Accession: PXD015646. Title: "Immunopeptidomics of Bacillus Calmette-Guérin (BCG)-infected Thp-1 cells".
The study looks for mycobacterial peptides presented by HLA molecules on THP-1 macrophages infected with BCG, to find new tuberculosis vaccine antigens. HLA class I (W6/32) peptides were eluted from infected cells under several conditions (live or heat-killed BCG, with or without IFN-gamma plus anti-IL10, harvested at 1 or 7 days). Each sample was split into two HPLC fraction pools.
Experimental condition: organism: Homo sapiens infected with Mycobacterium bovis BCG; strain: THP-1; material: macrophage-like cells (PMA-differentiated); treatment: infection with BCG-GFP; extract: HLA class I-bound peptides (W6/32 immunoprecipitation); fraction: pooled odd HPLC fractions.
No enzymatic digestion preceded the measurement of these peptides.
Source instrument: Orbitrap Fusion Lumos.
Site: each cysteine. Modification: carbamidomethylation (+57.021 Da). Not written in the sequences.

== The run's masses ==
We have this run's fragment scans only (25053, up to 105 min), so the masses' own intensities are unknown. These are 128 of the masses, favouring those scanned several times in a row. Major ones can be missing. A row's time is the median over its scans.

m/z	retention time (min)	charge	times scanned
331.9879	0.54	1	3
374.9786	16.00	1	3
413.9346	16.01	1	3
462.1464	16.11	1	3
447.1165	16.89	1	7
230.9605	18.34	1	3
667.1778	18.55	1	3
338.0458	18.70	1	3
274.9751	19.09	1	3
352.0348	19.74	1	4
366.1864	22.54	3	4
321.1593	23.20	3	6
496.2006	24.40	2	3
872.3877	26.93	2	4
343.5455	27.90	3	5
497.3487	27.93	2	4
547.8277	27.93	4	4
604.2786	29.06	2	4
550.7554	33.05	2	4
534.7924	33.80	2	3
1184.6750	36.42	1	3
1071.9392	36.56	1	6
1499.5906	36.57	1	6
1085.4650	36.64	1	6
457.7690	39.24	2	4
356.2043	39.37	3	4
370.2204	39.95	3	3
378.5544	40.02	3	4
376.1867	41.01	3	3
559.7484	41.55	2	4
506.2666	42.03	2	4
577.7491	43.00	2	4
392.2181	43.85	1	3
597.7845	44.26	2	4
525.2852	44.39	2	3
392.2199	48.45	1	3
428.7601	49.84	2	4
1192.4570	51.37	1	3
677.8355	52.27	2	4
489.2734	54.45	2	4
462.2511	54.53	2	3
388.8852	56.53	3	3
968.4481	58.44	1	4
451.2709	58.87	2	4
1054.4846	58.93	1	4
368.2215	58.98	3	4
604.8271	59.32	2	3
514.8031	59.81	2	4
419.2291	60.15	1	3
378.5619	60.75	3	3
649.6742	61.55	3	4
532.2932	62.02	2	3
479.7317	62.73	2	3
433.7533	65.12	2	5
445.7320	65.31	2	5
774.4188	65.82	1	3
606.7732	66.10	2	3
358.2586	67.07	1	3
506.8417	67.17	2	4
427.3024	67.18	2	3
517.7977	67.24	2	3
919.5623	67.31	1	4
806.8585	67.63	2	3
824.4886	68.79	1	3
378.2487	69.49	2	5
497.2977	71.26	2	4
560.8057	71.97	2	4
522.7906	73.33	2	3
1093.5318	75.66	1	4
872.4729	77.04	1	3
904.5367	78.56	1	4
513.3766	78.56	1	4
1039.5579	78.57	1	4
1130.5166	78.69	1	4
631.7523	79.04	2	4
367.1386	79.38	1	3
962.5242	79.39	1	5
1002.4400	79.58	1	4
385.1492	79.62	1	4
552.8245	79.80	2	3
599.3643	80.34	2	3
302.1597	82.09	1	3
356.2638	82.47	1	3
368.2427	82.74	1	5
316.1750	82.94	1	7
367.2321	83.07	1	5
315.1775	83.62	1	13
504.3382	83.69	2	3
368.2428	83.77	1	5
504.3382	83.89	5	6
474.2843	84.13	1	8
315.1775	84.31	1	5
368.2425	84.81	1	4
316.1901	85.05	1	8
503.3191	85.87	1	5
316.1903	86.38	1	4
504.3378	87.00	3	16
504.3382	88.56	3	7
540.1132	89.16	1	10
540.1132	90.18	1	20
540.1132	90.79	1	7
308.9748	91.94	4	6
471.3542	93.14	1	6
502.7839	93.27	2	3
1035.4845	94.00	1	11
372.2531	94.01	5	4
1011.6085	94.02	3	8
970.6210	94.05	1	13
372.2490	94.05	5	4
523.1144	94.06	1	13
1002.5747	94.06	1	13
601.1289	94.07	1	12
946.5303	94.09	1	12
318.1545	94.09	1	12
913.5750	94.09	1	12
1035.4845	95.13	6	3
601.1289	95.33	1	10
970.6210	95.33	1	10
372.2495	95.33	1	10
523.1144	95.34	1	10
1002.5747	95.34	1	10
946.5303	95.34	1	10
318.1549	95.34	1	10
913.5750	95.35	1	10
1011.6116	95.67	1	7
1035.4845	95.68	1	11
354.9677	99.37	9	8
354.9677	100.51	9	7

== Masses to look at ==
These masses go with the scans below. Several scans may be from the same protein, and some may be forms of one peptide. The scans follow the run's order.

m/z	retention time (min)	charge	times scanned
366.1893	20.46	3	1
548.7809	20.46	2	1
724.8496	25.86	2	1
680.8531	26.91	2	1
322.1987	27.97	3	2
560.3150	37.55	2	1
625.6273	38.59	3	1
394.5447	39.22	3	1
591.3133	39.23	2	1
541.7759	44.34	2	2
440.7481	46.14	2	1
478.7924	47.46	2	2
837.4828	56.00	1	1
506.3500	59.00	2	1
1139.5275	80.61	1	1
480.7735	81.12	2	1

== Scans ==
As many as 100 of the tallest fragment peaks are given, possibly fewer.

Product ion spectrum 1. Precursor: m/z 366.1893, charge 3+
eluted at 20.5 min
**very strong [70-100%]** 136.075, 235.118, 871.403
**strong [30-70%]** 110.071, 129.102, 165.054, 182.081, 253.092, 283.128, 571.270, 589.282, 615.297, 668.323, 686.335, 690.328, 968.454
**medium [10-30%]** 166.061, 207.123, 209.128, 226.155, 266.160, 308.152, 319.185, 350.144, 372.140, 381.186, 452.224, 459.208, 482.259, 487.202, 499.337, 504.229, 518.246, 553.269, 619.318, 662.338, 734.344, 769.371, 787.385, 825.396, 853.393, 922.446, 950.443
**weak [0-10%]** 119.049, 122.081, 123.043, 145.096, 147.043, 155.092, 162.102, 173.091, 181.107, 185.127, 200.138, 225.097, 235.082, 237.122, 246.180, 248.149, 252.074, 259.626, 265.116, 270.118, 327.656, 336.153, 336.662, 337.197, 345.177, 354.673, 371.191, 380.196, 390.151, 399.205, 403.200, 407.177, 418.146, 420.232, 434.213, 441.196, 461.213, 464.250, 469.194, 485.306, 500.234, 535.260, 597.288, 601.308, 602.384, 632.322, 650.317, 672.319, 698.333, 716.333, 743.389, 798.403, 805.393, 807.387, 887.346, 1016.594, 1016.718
Interpreted peaks:
- 182.08: y1
- 283.13: y2
- 482.26: y4
- 619.32: y5
- 734.34: y6
- 871.40: y7
- 968.45: y8
- 226.16: b2
- 615.30: b5
- 308.15: b5²⁺
- 743.39: b6
- 265.12: y2-H2O
- 336.15: y3-H2O
- 464.25: y4-H2O
- 601.31: y5-H2O
- 716.33: y6-H2O
- 853.39: y7-H2O
- 950.44: y8-H2O
- 209.13: b2-NH3
- 461.21: b4-NH3
- 597.29: b5-H2O
- 399.21: b7-NH3²⁺
- 337.20: internal HKA
- 350.14: internal PHD
- 381.19: internal DHK
- 390.15: internal HDH
- 452.22: internal DHKA
- 487.20: internal PHDH
- 518.25: internal HDHK
- 686.34: internal PHDHKA
- 110.07: immonium H
- 136.08: immonium Y
Sequence: KPHDHKATY - 99%

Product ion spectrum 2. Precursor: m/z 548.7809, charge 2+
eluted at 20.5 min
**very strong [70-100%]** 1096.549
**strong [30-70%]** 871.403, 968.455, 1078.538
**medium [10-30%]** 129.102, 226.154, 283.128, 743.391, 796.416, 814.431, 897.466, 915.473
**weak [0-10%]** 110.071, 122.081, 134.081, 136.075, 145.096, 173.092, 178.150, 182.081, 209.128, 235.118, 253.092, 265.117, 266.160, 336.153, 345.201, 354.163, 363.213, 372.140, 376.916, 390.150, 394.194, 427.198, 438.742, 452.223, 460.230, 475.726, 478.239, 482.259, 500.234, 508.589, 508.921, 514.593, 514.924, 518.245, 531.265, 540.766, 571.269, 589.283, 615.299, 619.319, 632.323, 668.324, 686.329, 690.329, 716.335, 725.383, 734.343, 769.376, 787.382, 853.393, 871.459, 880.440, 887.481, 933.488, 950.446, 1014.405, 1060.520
The same neutral mass as scan 1, at another charge and at about the same time. Recurring here: that scan's b6, y1, y2, y4, y5, y6, y7 and y8.
Interpreted peaks:
- 182.08: y1
- 283.13: y2
- 354.16: y3
- 482.26: y4
- 619.32: y5
- 734.34: y6
- 871.40: y7
- 968.46: y8
- 226.15: b2
- 363.21: b3
- 478.24: b4
- 615.30: b5
- 743.39: b6
- 814.43: b7
- 915.47: b8
- 265.12: y2-H2O
- 336.15: y3-H2O
- 716.34: y6-H2O
- 853.39: y7-H2O
- 427.20: y7-H2O²⁺
- 950.45: y8-H2O
- 475.73: y8-H2O²⁺
- 209.13: b2-NH3
- 345.20: b3-H2O
- 460.23: b4-H2O
- 725.38: b6-H2O
- 796.42: b7-H2O
- 897.47: b8-H2O
- 887.48: a8
- 1096.55: precursor
- 145.10: internal AT-CO
- 173.09: internal AT
- 235.12: internal PH
- 253.09: internal HD
- 266.16: internal HK
- 390.15: internal HDH
- 452.22: internal DHKA
- 518.25: internal HDHK
- 110.07: immonium H
- 136.08: immonium Y
Sequence: KPHDHKATY - 99%

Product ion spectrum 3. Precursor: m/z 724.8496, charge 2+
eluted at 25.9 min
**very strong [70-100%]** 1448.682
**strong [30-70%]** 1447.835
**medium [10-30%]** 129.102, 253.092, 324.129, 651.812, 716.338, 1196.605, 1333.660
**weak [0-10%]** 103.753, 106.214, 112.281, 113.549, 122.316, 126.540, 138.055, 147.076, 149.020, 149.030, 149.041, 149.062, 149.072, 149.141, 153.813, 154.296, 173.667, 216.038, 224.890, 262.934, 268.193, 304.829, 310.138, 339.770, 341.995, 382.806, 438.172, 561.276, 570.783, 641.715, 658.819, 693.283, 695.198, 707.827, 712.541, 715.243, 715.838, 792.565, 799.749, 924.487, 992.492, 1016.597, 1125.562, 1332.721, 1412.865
Interpreted peaks:
- 147.08: y1
- 310.14: y2
- 924.49: y7
- 1125.56: y9
- 1196.61: y10
- 1333.66: y11
- 253.09: b2
- 324.13: b3
- 438.17: b4
- 992.49: b9
- 651.81: b11²⁺
- 658.82: y11-NH3²⁺
- 561.28: b10-H2O²⁺
- 715.84: precursor-H2O²⁺
- 716.34: precursor-NH3²⁺
- 1448.68: precursor
Sequence: DHANSPNKKFYQ - 99%

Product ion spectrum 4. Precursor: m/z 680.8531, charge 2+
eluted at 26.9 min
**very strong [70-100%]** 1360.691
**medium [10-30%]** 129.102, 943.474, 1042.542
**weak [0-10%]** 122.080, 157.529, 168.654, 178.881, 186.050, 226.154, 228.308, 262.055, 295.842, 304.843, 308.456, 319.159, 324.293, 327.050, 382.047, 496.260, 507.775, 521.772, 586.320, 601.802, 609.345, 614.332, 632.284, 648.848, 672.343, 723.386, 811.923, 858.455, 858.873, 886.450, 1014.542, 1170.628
Interpreted peaks:
- 319.16: y3
- 496.26: b4
- 609.35: b5
- 723.39: b6
- 886.45: b7
- 943.47: b8
- 1042.54: b9
- 521.77: b9²⁺
- 1170.63: b10
- 614.33: b11²⁺
- 858.46: a7
- 1014.54: a9
- 672.34: precursor-NH3²⁺
- 1360.69: precursor
Sequence: TRTHINYGVKGD - 99%

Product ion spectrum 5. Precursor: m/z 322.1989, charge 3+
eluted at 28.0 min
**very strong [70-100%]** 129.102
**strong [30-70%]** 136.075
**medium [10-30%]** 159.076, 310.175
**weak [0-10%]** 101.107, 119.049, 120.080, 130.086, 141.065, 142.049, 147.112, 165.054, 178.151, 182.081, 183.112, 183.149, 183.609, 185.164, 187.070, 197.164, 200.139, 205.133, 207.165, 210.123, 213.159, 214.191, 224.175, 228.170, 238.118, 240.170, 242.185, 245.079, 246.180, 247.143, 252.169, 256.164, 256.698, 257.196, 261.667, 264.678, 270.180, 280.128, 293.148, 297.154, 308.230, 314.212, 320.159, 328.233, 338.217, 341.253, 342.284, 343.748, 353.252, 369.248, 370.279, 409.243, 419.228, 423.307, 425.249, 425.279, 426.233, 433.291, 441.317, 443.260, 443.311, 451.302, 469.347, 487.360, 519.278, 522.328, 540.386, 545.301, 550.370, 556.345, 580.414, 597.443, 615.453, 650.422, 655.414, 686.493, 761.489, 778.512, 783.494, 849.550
Interpreted peaks:
- 182.08: y1
- 310.18: y2
- 409.24: y3
- 522.33: y4
- 261.67: y4²⁺
- 650.42: y5
- 778.51: y6
- 849.55: y7
- 425.28: y7²⁺
- 187.07: b2
- 443.26: b4
- 556.35: b5
- 655.41: b6
- 293.15: y2-NH3
- 761.49: y6-NH3
- 297.15: b3-H2O
- 425.25: b4-H2O
- 426.23: b4-NH3
- 159.08: a2
- 328.23: internal AKK
- 341.25: internal KLV
- 370.28: internal KKL
- 441.32: internal AKKL
- 469.35: internal KKLV
- 101.11: immonium K
- 136.08: immonium Y
Sequence: DAKKLVKY - 99%

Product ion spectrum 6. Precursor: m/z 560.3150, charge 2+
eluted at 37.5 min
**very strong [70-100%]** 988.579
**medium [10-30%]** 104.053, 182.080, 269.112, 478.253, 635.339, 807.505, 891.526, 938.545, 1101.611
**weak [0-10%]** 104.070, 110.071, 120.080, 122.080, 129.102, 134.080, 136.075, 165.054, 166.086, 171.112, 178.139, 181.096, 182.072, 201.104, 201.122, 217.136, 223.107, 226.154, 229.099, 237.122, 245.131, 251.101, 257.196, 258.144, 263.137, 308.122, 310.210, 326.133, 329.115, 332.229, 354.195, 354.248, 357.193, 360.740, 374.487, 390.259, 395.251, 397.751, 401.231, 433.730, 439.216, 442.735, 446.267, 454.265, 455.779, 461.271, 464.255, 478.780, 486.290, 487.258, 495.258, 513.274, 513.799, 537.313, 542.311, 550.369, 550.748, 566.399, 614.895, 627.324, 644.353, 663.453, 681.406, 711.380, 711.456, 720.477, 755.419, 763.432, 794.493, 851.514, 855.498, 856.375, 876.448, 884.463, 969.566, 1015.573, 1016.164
Interpreted peaks:
- 182.08: y1
- 269.11: y2
- 326.13: y3
- 439.22: y4
- 635.34: y6
- 763.43: y7
- 891.53: y8
- 446.27: y8²⁺
- 988.58: y9
- 229.10: b2
- 357.19: b3
- 681.41: b6
- 794.49: b7
- 397.75: b7²⁺
- 851.51: b8
- 938.55: b9
- 251.10: y2-H2O
- 308.12: y3-H2O
- 201.10: a2
- 171.11: internal LG
- 226.15: internal PK
- 257.20: internal KK
- 258.14: internal LGS
- 310.21: internal PVL
- 354.25: internal PKK
- 454.27: internal PVLGS
- 550.37: internal PKKPV
- 663.45: internal PKKPVL
- 104.05: immonium M
- 136.08: immonium Y
Sequence: MPKKPVLGSY - 99%
Probable co-eluting peptide: MLRPEKEAF [z=2] - y1 166.09, y2 237.12, b2 245.13, b3 401.23, b5 627.32, b6 755.42, y7 876.45, b7 884.46

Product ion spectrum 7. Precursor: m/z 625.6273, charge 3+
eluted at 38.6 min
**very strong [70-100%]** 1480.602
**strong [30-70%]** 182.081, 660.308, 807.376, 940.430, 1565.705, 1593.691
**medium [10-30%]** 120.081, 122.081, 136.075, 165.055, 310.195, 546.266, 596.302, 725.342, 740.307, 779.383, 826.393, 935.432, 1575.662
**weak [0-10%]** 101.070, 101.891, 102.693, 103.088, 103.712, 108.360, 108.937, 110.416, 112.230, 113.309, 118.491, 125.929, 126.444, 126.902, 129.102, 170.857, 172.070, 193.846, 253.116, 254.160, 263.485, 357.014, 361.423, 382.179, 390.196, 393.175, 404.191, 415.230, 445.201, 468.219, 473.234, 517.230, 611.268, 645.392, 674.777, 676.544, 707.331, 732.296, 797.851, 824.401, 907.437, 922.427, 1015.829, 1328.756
Interpreted peaks:
- 182.08: y1
- 253.12: y2
- 596.30: y6
- 725.34: y7
- 826.39: y8
- 940.43: y9
- 254.16: b2
- 546.27: b4
- 660.31: b5
- 807.38: b6
- 404.19: b6²⁺
- 935.43: b7
- 468.22: b7²⁺
- 393.18: y4-H2O
- 707.33: y7-H2O
- 922.43: y9-H2O
- 779.38: a6
- 907.44: a7
- 101.07: immonium Q
- 120.08: immonium F
- 136.08: immonium Y
Sequence: RPYENFQNTEGKGTAY - 99%

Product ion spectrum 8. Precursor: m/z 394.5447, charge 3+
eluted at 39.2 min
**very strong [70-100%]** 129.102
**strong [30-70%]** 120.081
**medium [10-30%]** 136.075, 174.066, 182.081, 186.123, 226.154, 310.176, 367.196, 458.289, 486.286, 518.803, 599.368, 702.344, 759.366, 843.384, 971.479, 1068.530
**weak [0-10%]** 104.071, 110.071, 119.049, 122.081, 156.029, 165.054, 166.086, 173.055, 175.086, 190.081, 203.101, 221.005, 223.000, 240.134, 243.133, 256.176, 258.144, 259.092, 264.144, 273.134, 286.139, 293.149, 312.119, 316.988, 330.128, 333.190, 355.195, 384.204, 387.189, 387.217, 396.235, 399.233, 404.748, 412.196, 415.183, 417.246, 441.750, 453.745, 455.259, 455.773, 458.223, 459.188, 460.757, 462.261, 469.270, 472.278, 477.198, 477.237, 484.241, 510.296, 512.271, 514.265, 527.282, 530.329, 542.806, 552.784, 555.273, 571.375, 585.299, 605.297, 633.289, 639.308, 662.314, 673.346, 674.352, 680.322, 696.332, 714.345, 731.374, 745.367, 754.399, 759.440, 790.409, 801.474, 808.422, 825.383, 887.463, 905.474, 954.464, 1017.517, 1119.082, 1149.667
Interpreted peaks:
- 182.08: y1
- 310.18: y2
- 367.20: y3
- 514.27: y4
- 585.30: y5
- 714.35: y6
- 843.38: y7
- 971.48: y8
- 1068.53: y9
- 293.15: y2-NH3
- 696.33: y6-H2O
- 825.38: y7-H2O
- 477.24: y8-H2O²⁺
- 312.12: internal EEA-H2O
- 330.13: internal EEA
- 333.19: internal FGK
- 355.20: internal PKE
- 387.19: internal KEE
- 458.22: internal KEEA
- 477.20: internal EEAF
- 484.24: internal PKEE
- 555.27: internal PKEEA
- 702.34: internal PKEEAF
- 120.08: immonium F
- 136.08: immonium Y
Sequence: IPKEEAFGKY - 99%

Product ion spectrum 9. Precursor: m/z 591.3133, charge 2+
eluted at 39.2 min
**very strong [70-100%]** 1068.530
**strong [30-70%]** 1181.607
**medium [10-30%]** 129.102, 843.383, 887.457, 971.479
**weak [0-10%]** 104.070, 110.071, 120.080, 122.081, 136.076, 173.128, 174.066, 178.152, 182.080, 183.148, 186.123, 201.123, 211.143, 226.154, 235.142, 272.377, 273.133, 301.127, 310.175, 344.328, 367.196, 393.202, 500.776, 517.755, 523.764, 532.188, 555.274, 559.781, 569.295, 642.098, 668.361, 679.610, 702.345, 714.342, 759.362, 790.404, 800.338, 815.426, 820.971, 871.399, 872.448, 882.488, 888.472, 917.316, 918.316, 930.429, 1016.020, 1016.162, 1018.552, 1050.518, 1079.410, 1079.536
Same neutral mass as scan 8, in a different charge state and at about the same time. Shared peaks include scan 8's y1, y2, y3, y6, y7, y8 and y9.
Interpreted peaks:
- 182.08: y1
- 310.18: y2
- 367.20: y3
- 714.34: y6
- 843.38: y7
- 971.48: y8
- 1068.53: y9
- 211.14: b2
- 668.36: b6
- 815.43: b7
- 872.45: b8
- 500.78: b9²⁺
- 1050.52: y9-H2O
- 183.15: a2
- 1181.61: precursor
- 186.12: internal GK
- 226.15: internal PK
- 555.27: internal PKEEA
- 702.35: internal PKEEAF
- 120.08: immonium F
- 136.08: immonium Y
Sequence: IPKEEAFGKY - 99%

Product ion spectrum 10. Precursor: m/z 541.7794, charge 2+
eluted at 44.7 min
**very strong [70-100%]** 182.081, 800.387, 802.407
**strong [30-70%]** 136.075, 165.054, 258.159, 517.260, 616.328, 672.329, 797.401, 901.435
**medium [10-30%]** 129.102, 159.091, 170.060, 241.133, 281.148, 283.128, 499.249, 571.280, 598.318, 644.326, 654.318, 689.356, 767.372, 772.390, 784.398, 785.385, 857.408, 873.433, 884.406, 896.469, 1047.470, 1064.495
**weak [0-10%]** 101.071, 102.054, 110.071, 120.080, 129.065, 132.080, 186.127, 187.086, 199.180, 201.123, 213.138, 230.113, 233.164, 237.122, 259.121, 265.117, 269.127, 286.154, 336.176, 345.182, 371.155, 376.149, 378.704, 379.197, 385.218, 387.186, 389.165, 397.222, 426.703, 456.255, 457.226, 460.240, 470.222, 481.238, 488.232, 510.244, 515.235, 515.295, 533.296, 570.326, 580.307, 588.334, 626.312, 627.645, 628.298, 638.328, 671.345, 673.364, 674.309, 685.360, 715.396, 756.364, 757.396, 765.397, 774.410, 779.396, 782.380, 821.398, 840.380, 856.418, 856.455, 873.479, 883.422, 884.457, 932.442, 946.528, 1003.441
Interpreted peaks:
- 182.08: y1
- 281.15: y2
- 797.40: y7
- 896.47: y8
- 286.15: b2
- 515.30: b4
- 673.36: b6
- 802.41: b7
- 779.40: y7-H2O
- 397.22: b3-NH3
- 784.40: b7-H2O
- 785.39: b7-NH3
- 258.16: a2
- 774.41: a7
- 387.19: internal GTEV
- 389.17: internal TGTE
- 102.05: immonium E
- 136.08: immonium Y
- 159.09: immonium W
Sequence: WVKTGTEVY - 99%

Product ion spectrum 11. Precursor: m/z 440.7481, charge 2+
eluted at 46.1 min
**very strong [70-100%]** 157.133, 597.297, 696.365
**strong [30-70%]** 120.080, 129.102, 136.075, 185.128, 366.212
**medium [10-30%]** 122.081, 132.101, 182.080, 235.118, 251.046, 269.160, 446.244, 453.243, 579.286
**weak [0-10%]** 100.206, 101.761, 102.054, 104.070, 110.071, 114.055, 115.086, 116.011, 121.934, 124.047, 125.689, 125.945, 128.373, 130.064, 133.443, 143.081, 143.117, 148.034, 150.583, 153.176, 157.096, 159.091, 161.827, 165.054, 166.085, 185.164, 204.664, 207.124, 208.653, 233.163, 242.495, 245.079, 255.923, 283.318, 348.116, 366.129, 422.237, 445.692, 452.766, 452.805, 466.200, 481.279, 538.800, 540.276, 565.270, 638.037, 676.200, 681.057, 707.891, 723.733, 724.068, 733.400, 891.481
Interpreted peaks:
- 132.10: y1
- 269.16: y2
- 366.21: y3
- 453.24: y4
- 540.28: y5
- 597.30: y6
- 696.37: y7
- 185.13: b2
- 579.29: y6-H2O
- 157.13: a2
- 129.10: internal VG-CO
- 157.10: internal VG
- 207.12: internal PH-CO
- 235.12: internal PH
- 110.07: immonium H
Sequence: ALVGSSPHL - 99%

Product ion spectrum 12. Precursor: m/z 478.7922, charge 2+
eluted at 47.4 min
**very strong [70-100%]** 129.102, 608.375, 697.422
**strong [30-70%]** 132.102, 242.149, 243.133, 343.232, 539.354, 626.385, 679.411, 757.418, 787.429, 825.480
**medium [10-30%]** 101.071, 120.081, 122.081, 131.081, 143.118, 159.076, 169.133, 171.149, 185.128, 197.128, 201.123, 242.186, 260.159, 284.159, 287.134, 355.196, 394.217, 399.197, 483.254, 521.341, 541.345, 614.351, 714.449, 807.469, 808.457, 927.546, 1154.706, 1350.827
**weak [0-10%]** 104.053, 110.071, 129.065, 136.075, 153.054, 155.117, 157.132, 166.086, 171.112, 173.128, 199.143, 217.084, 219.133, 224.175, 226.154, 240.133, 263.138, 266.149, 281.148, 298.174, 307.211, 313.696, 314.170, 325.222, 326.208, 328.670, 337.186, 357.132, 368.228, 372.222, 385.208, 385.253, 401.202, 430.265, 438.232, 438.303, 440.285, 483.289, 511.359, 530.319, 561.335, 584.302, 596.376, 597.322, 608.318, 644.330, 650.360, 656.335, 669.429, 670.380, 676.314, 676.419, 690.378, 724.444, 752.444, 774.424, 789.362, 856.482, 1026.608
Interpreted peaks:
- 132.10: y1
- 260.16: y2
- 614.35: y6
- 242.19: b2
- 343.23: b3
- 440.29: b4
- 539.35: b5
- 626.39: b6
- 313.70: b6²⁺
- 697.42: b7
- 825.48: b8
- 242.15: y2-H2O
- 243.13: y2-NH3
- 314.17: y3-NH3
- 401.20: y4-NH3
- 597.32: y6-NH3
- 224.18: b2-H2O
- 325.22: b3-H2O
- 326.21: b3-NH3
- 521.34: b5-H2O
- 608.38: b6-H2O
- 679.41: b7-H2O
- 807.47: b8-H2O
- 808.46: b8-NH3
- 511.36: a5
- 669.43: a7
- 131.08: internal SA-CO
- 159.08: internal SA
- 169.13: internal PV-CO
- 197.13: internal PV
- 266.15: internal PVS-H2O
- 284.16: internal PVS
- 287.13: internal SAQ
- 298.17: internal TPV
- 355.20: internal PVSA
- 385.21: internal TPVS
- 483.25: internal PVSAQ
- 101.07: immonium Q
Sequence: KLTPVSAQL - 99%

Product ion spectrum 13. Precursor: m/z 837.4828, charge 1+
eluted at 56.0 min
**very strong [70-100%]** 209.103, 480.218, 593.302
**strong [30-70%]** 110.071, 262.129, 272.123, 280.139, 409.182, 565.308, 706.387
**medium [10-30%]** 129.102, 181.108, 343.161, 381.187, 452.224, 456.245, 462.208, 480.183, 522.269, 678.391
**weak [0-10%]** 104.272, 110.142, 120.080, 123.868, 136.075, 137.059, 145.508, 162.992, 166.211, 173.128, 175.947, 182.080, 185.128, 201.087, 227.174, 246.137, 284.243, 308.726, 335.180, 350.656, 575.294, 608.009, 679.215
Interpreted peaks:
- 209.10: b2
- 280.14: b3
- 409.18: b4
- 480.22: b5
- 593.30: b6
- 706.39: b7
- 227.17: y2-H2O
- 462.21: b5-H2O
- 575.29: b6-H2O
- 181.11: a2
- 381.19: a4
- 452.22: a5
- 565.31: a6
- 678.39: a7
- 185.13: internal AL
- 201.09: internal AE
- 272.12: internal AAE
- 343.16: internal AAEA
- 110.07: immonium H
Sequence: HAAEALLL - 90%

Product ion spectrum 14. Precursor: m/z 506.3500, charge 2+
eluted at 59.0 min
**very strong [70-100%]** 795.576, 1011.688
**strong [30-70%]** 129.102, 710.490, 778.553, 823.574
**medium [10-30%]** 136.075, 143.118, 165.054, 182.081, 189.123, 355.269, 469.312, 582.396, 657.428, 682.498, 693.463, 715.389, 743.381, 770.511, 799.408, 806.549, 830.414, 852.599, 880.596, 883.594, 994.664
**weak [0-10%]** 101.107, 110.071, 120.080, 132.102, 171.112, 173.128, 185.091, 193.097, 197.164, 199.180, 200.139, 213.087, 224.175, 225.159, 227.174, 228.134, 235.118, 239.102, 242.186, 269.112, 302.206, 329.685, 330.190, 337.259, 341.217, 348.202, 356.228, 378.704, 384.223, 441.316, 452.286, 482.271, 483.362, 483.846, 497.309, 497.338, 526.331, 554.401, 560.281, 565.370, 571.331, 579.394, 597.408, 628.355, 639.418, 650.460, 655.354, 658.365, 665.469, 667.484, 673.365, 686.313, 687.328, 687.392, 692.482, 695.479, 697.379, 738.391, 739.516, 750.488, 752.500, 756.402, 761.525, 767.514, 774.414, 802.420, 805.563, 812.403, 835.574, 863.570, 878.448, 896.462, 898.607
Interpreted peaks:
- 132.10: y1
- 189.12: y2
- 302.21: y3
- 657.43: y6
- 770.51: y7
- 883.59: y8
- 242.19: b2
- 355.27: b3
- 483.36: b4
- 597.41: b5
- 710.49: b6
- 823.57: b7
- 880.60: b8
- 171.11: y2-H2O
- 224.18: b2-H2O
- 225.16: b2-NH3
- 337.26: b3-H2O
- 579.39: b5-H2O
- 692.48: b6-H2O
- 693.46: b6-NH3
- 805.56: b7-H2O
- 806.55: b7-NH3
- 863.57: b8-NH3
- 101.11: a1
- 682.50: a6
- 795.58: a7
- 852.60: a8
- 497.34: precursor-H2O²⁺
- 1011.69: precursor
- 341.22: internal NLI
- 356.23: internal LKN
- 469.31: internal LLKN
Sequence: KLLKNLIGI - 99%
Probable co-eluting peptide: DPIRGFGSY [z=2] - y1 182.08, b2 213.09, y2 269.11, b4 482.27, b7 743.38, y7 799.41, b8 830.41, y8 896.46

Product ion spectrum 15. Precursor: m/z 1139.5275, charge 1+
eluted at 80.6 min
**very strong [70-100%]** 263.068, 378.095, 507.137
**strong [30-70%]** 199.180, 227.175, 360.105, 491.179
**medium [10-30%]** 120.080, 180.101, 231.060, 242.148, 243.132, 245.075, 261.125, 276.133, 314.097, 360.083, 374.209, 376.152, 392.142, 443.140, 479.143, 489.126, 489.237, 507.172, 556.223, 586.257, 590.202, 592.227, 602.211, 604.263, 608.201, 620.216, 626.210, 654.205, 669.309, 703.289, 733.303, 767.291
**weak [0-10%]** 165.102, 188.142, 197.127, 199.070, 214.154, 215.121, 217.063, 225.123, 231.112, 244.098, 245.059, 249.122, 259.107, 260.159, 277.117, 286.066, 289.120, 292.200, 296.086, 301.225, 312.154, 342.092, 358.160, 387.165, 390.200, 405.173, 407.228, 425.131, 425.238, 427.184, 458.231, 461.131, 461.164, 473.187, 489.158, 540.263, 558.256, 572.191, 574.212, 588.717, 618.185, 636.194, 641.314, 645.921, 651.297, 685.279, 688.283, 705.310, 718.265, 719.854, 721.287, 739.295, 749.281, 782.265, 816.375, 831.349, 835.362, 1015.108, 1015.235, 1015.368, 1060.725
Interpreted peaks:
- 260.16: y2
- 407.23: y3
- 651.30: y5
- 227.18: b2
- 374.21: b3
- 489.24: b4
- 604.26: b5
- 733.30: b6
- 242.15: y2-H2O
- 425.24: b4-CH4SO
- 540.26: b5-CH4SO
- 586.26: b5-H2O
- 669.31: b6-CH4SO
- 816.38: b7-CH4SO
- 199.18: a2
- 705.31: a6
- 120.08: immonium F
Sequence: IIM[+15.9949]DDEFQL - 99%

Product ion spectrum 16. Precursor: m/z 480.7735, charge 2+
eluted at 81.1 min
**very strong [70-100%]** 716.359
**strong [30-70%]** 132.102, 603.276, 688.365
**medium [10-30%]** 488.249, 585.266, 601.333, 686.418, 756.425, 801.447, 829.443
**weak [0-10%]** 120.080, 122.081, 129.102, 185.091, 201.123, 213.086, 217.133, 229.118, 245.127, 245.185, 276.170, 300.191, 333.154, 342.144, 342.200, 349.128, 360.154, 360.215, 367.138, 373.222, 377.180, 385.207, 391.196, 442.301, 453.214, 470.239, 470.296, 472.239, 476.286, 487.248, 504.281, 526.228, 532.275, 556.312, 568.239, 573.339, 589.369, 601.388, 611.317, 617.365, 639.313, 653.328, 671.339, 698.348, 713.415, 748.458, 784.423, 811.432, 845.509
Interpreted peaks:
- 132.10: y1
- 245.19: y2
- 601.39: y5
- 748.46: y6
- 845.51: y7
- 213.09: b2
- 360.15: b3
- 488.25: b4
- 603.28: b5
- 716.36: b6
- 829.44: b7
- 342.14: b3-H2O
- 470.24: b4-H2O
- 585.27: b5-H2O
- 698.35: b6-H2O
- 811.43: b7-H2O
- 185.09: a2
- 688.37: a6
- 801.45: a7
- 201.12: internal DI-CO
- 217.13: internal PF-CO
- 229.12: internal DI
- 245.13: internal PF
- 276.17: internal FK
- 342.20: internal DII
- 373.22: internal PFK
- 391.20: internal FKD
- 470.30: internal KDII
- 504.28: internal FKDI
- 601.33: internal PFKDI
- 120.08: immonium F
Sequence: DPFKDIIL - 99%

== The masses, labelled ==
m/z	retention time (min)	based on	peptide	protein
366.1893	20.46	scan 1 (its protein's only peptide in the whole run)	KPHDHKATY	RBBP6 (rests on one peptide)
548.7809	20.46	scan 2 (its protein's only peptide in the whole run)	KPHDHKATY	RBBP6 (rests on one peptide)
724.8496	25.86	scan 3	DHANSPNKKFYQ	HADHA
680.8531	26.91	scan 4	TRTHINYGVKGD	HADHA
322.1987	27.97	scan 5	DAKKLVKY	CKAP2
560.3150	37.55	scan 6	MPKKPVLGSY	CKAP2
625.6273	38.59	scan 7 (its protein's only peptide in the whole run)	RPYENFQNTEGKGTAY	RIPK1 (rests on one peptide)
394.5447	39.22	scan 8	IPKEEAFGKY	STAT3
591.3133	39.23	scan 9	IPKEEAFGKY	STAT3
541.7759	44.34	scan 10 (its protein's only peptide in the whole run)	WVKTGTEVY	CD36 (rests on one peptide)
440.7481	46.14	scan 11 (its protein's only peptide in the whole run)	ALVGSSPHL	ZBED4 (rests on one peptide)
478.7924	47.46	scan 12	KLTPVSAQL	CYP20A1
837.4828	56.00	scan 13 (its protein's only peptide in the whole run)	HAAEALLL	DAPP1 (rests on one peptide)
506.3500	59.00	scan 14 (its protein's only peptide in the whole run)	KLLKNLIGI	GIMAP8 (rests on one peptide)
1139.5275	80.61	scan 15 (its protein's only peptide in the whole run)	IIM[+15.9949]DDEFQL	ARL2BP (rests on one peptide)
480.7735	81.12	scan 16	DPFKDIIL	BZW1

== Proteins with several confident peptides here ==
- Scans 3 and 4: 2 peptides of Trifunctional enzyme subunit alpha, mitochondrial (HADHA, P40939, Homo sapiens). These scans cover residues 37-48 and 752-763 of its 763 residues.
- Scans 5 and 6: 2 peptides of Cytoskeleton-associated protein 2 (CKAP2, Q8WWK9, Homo sapiens). These scans cover residues 170-179 and 456-463 of its 683 residues.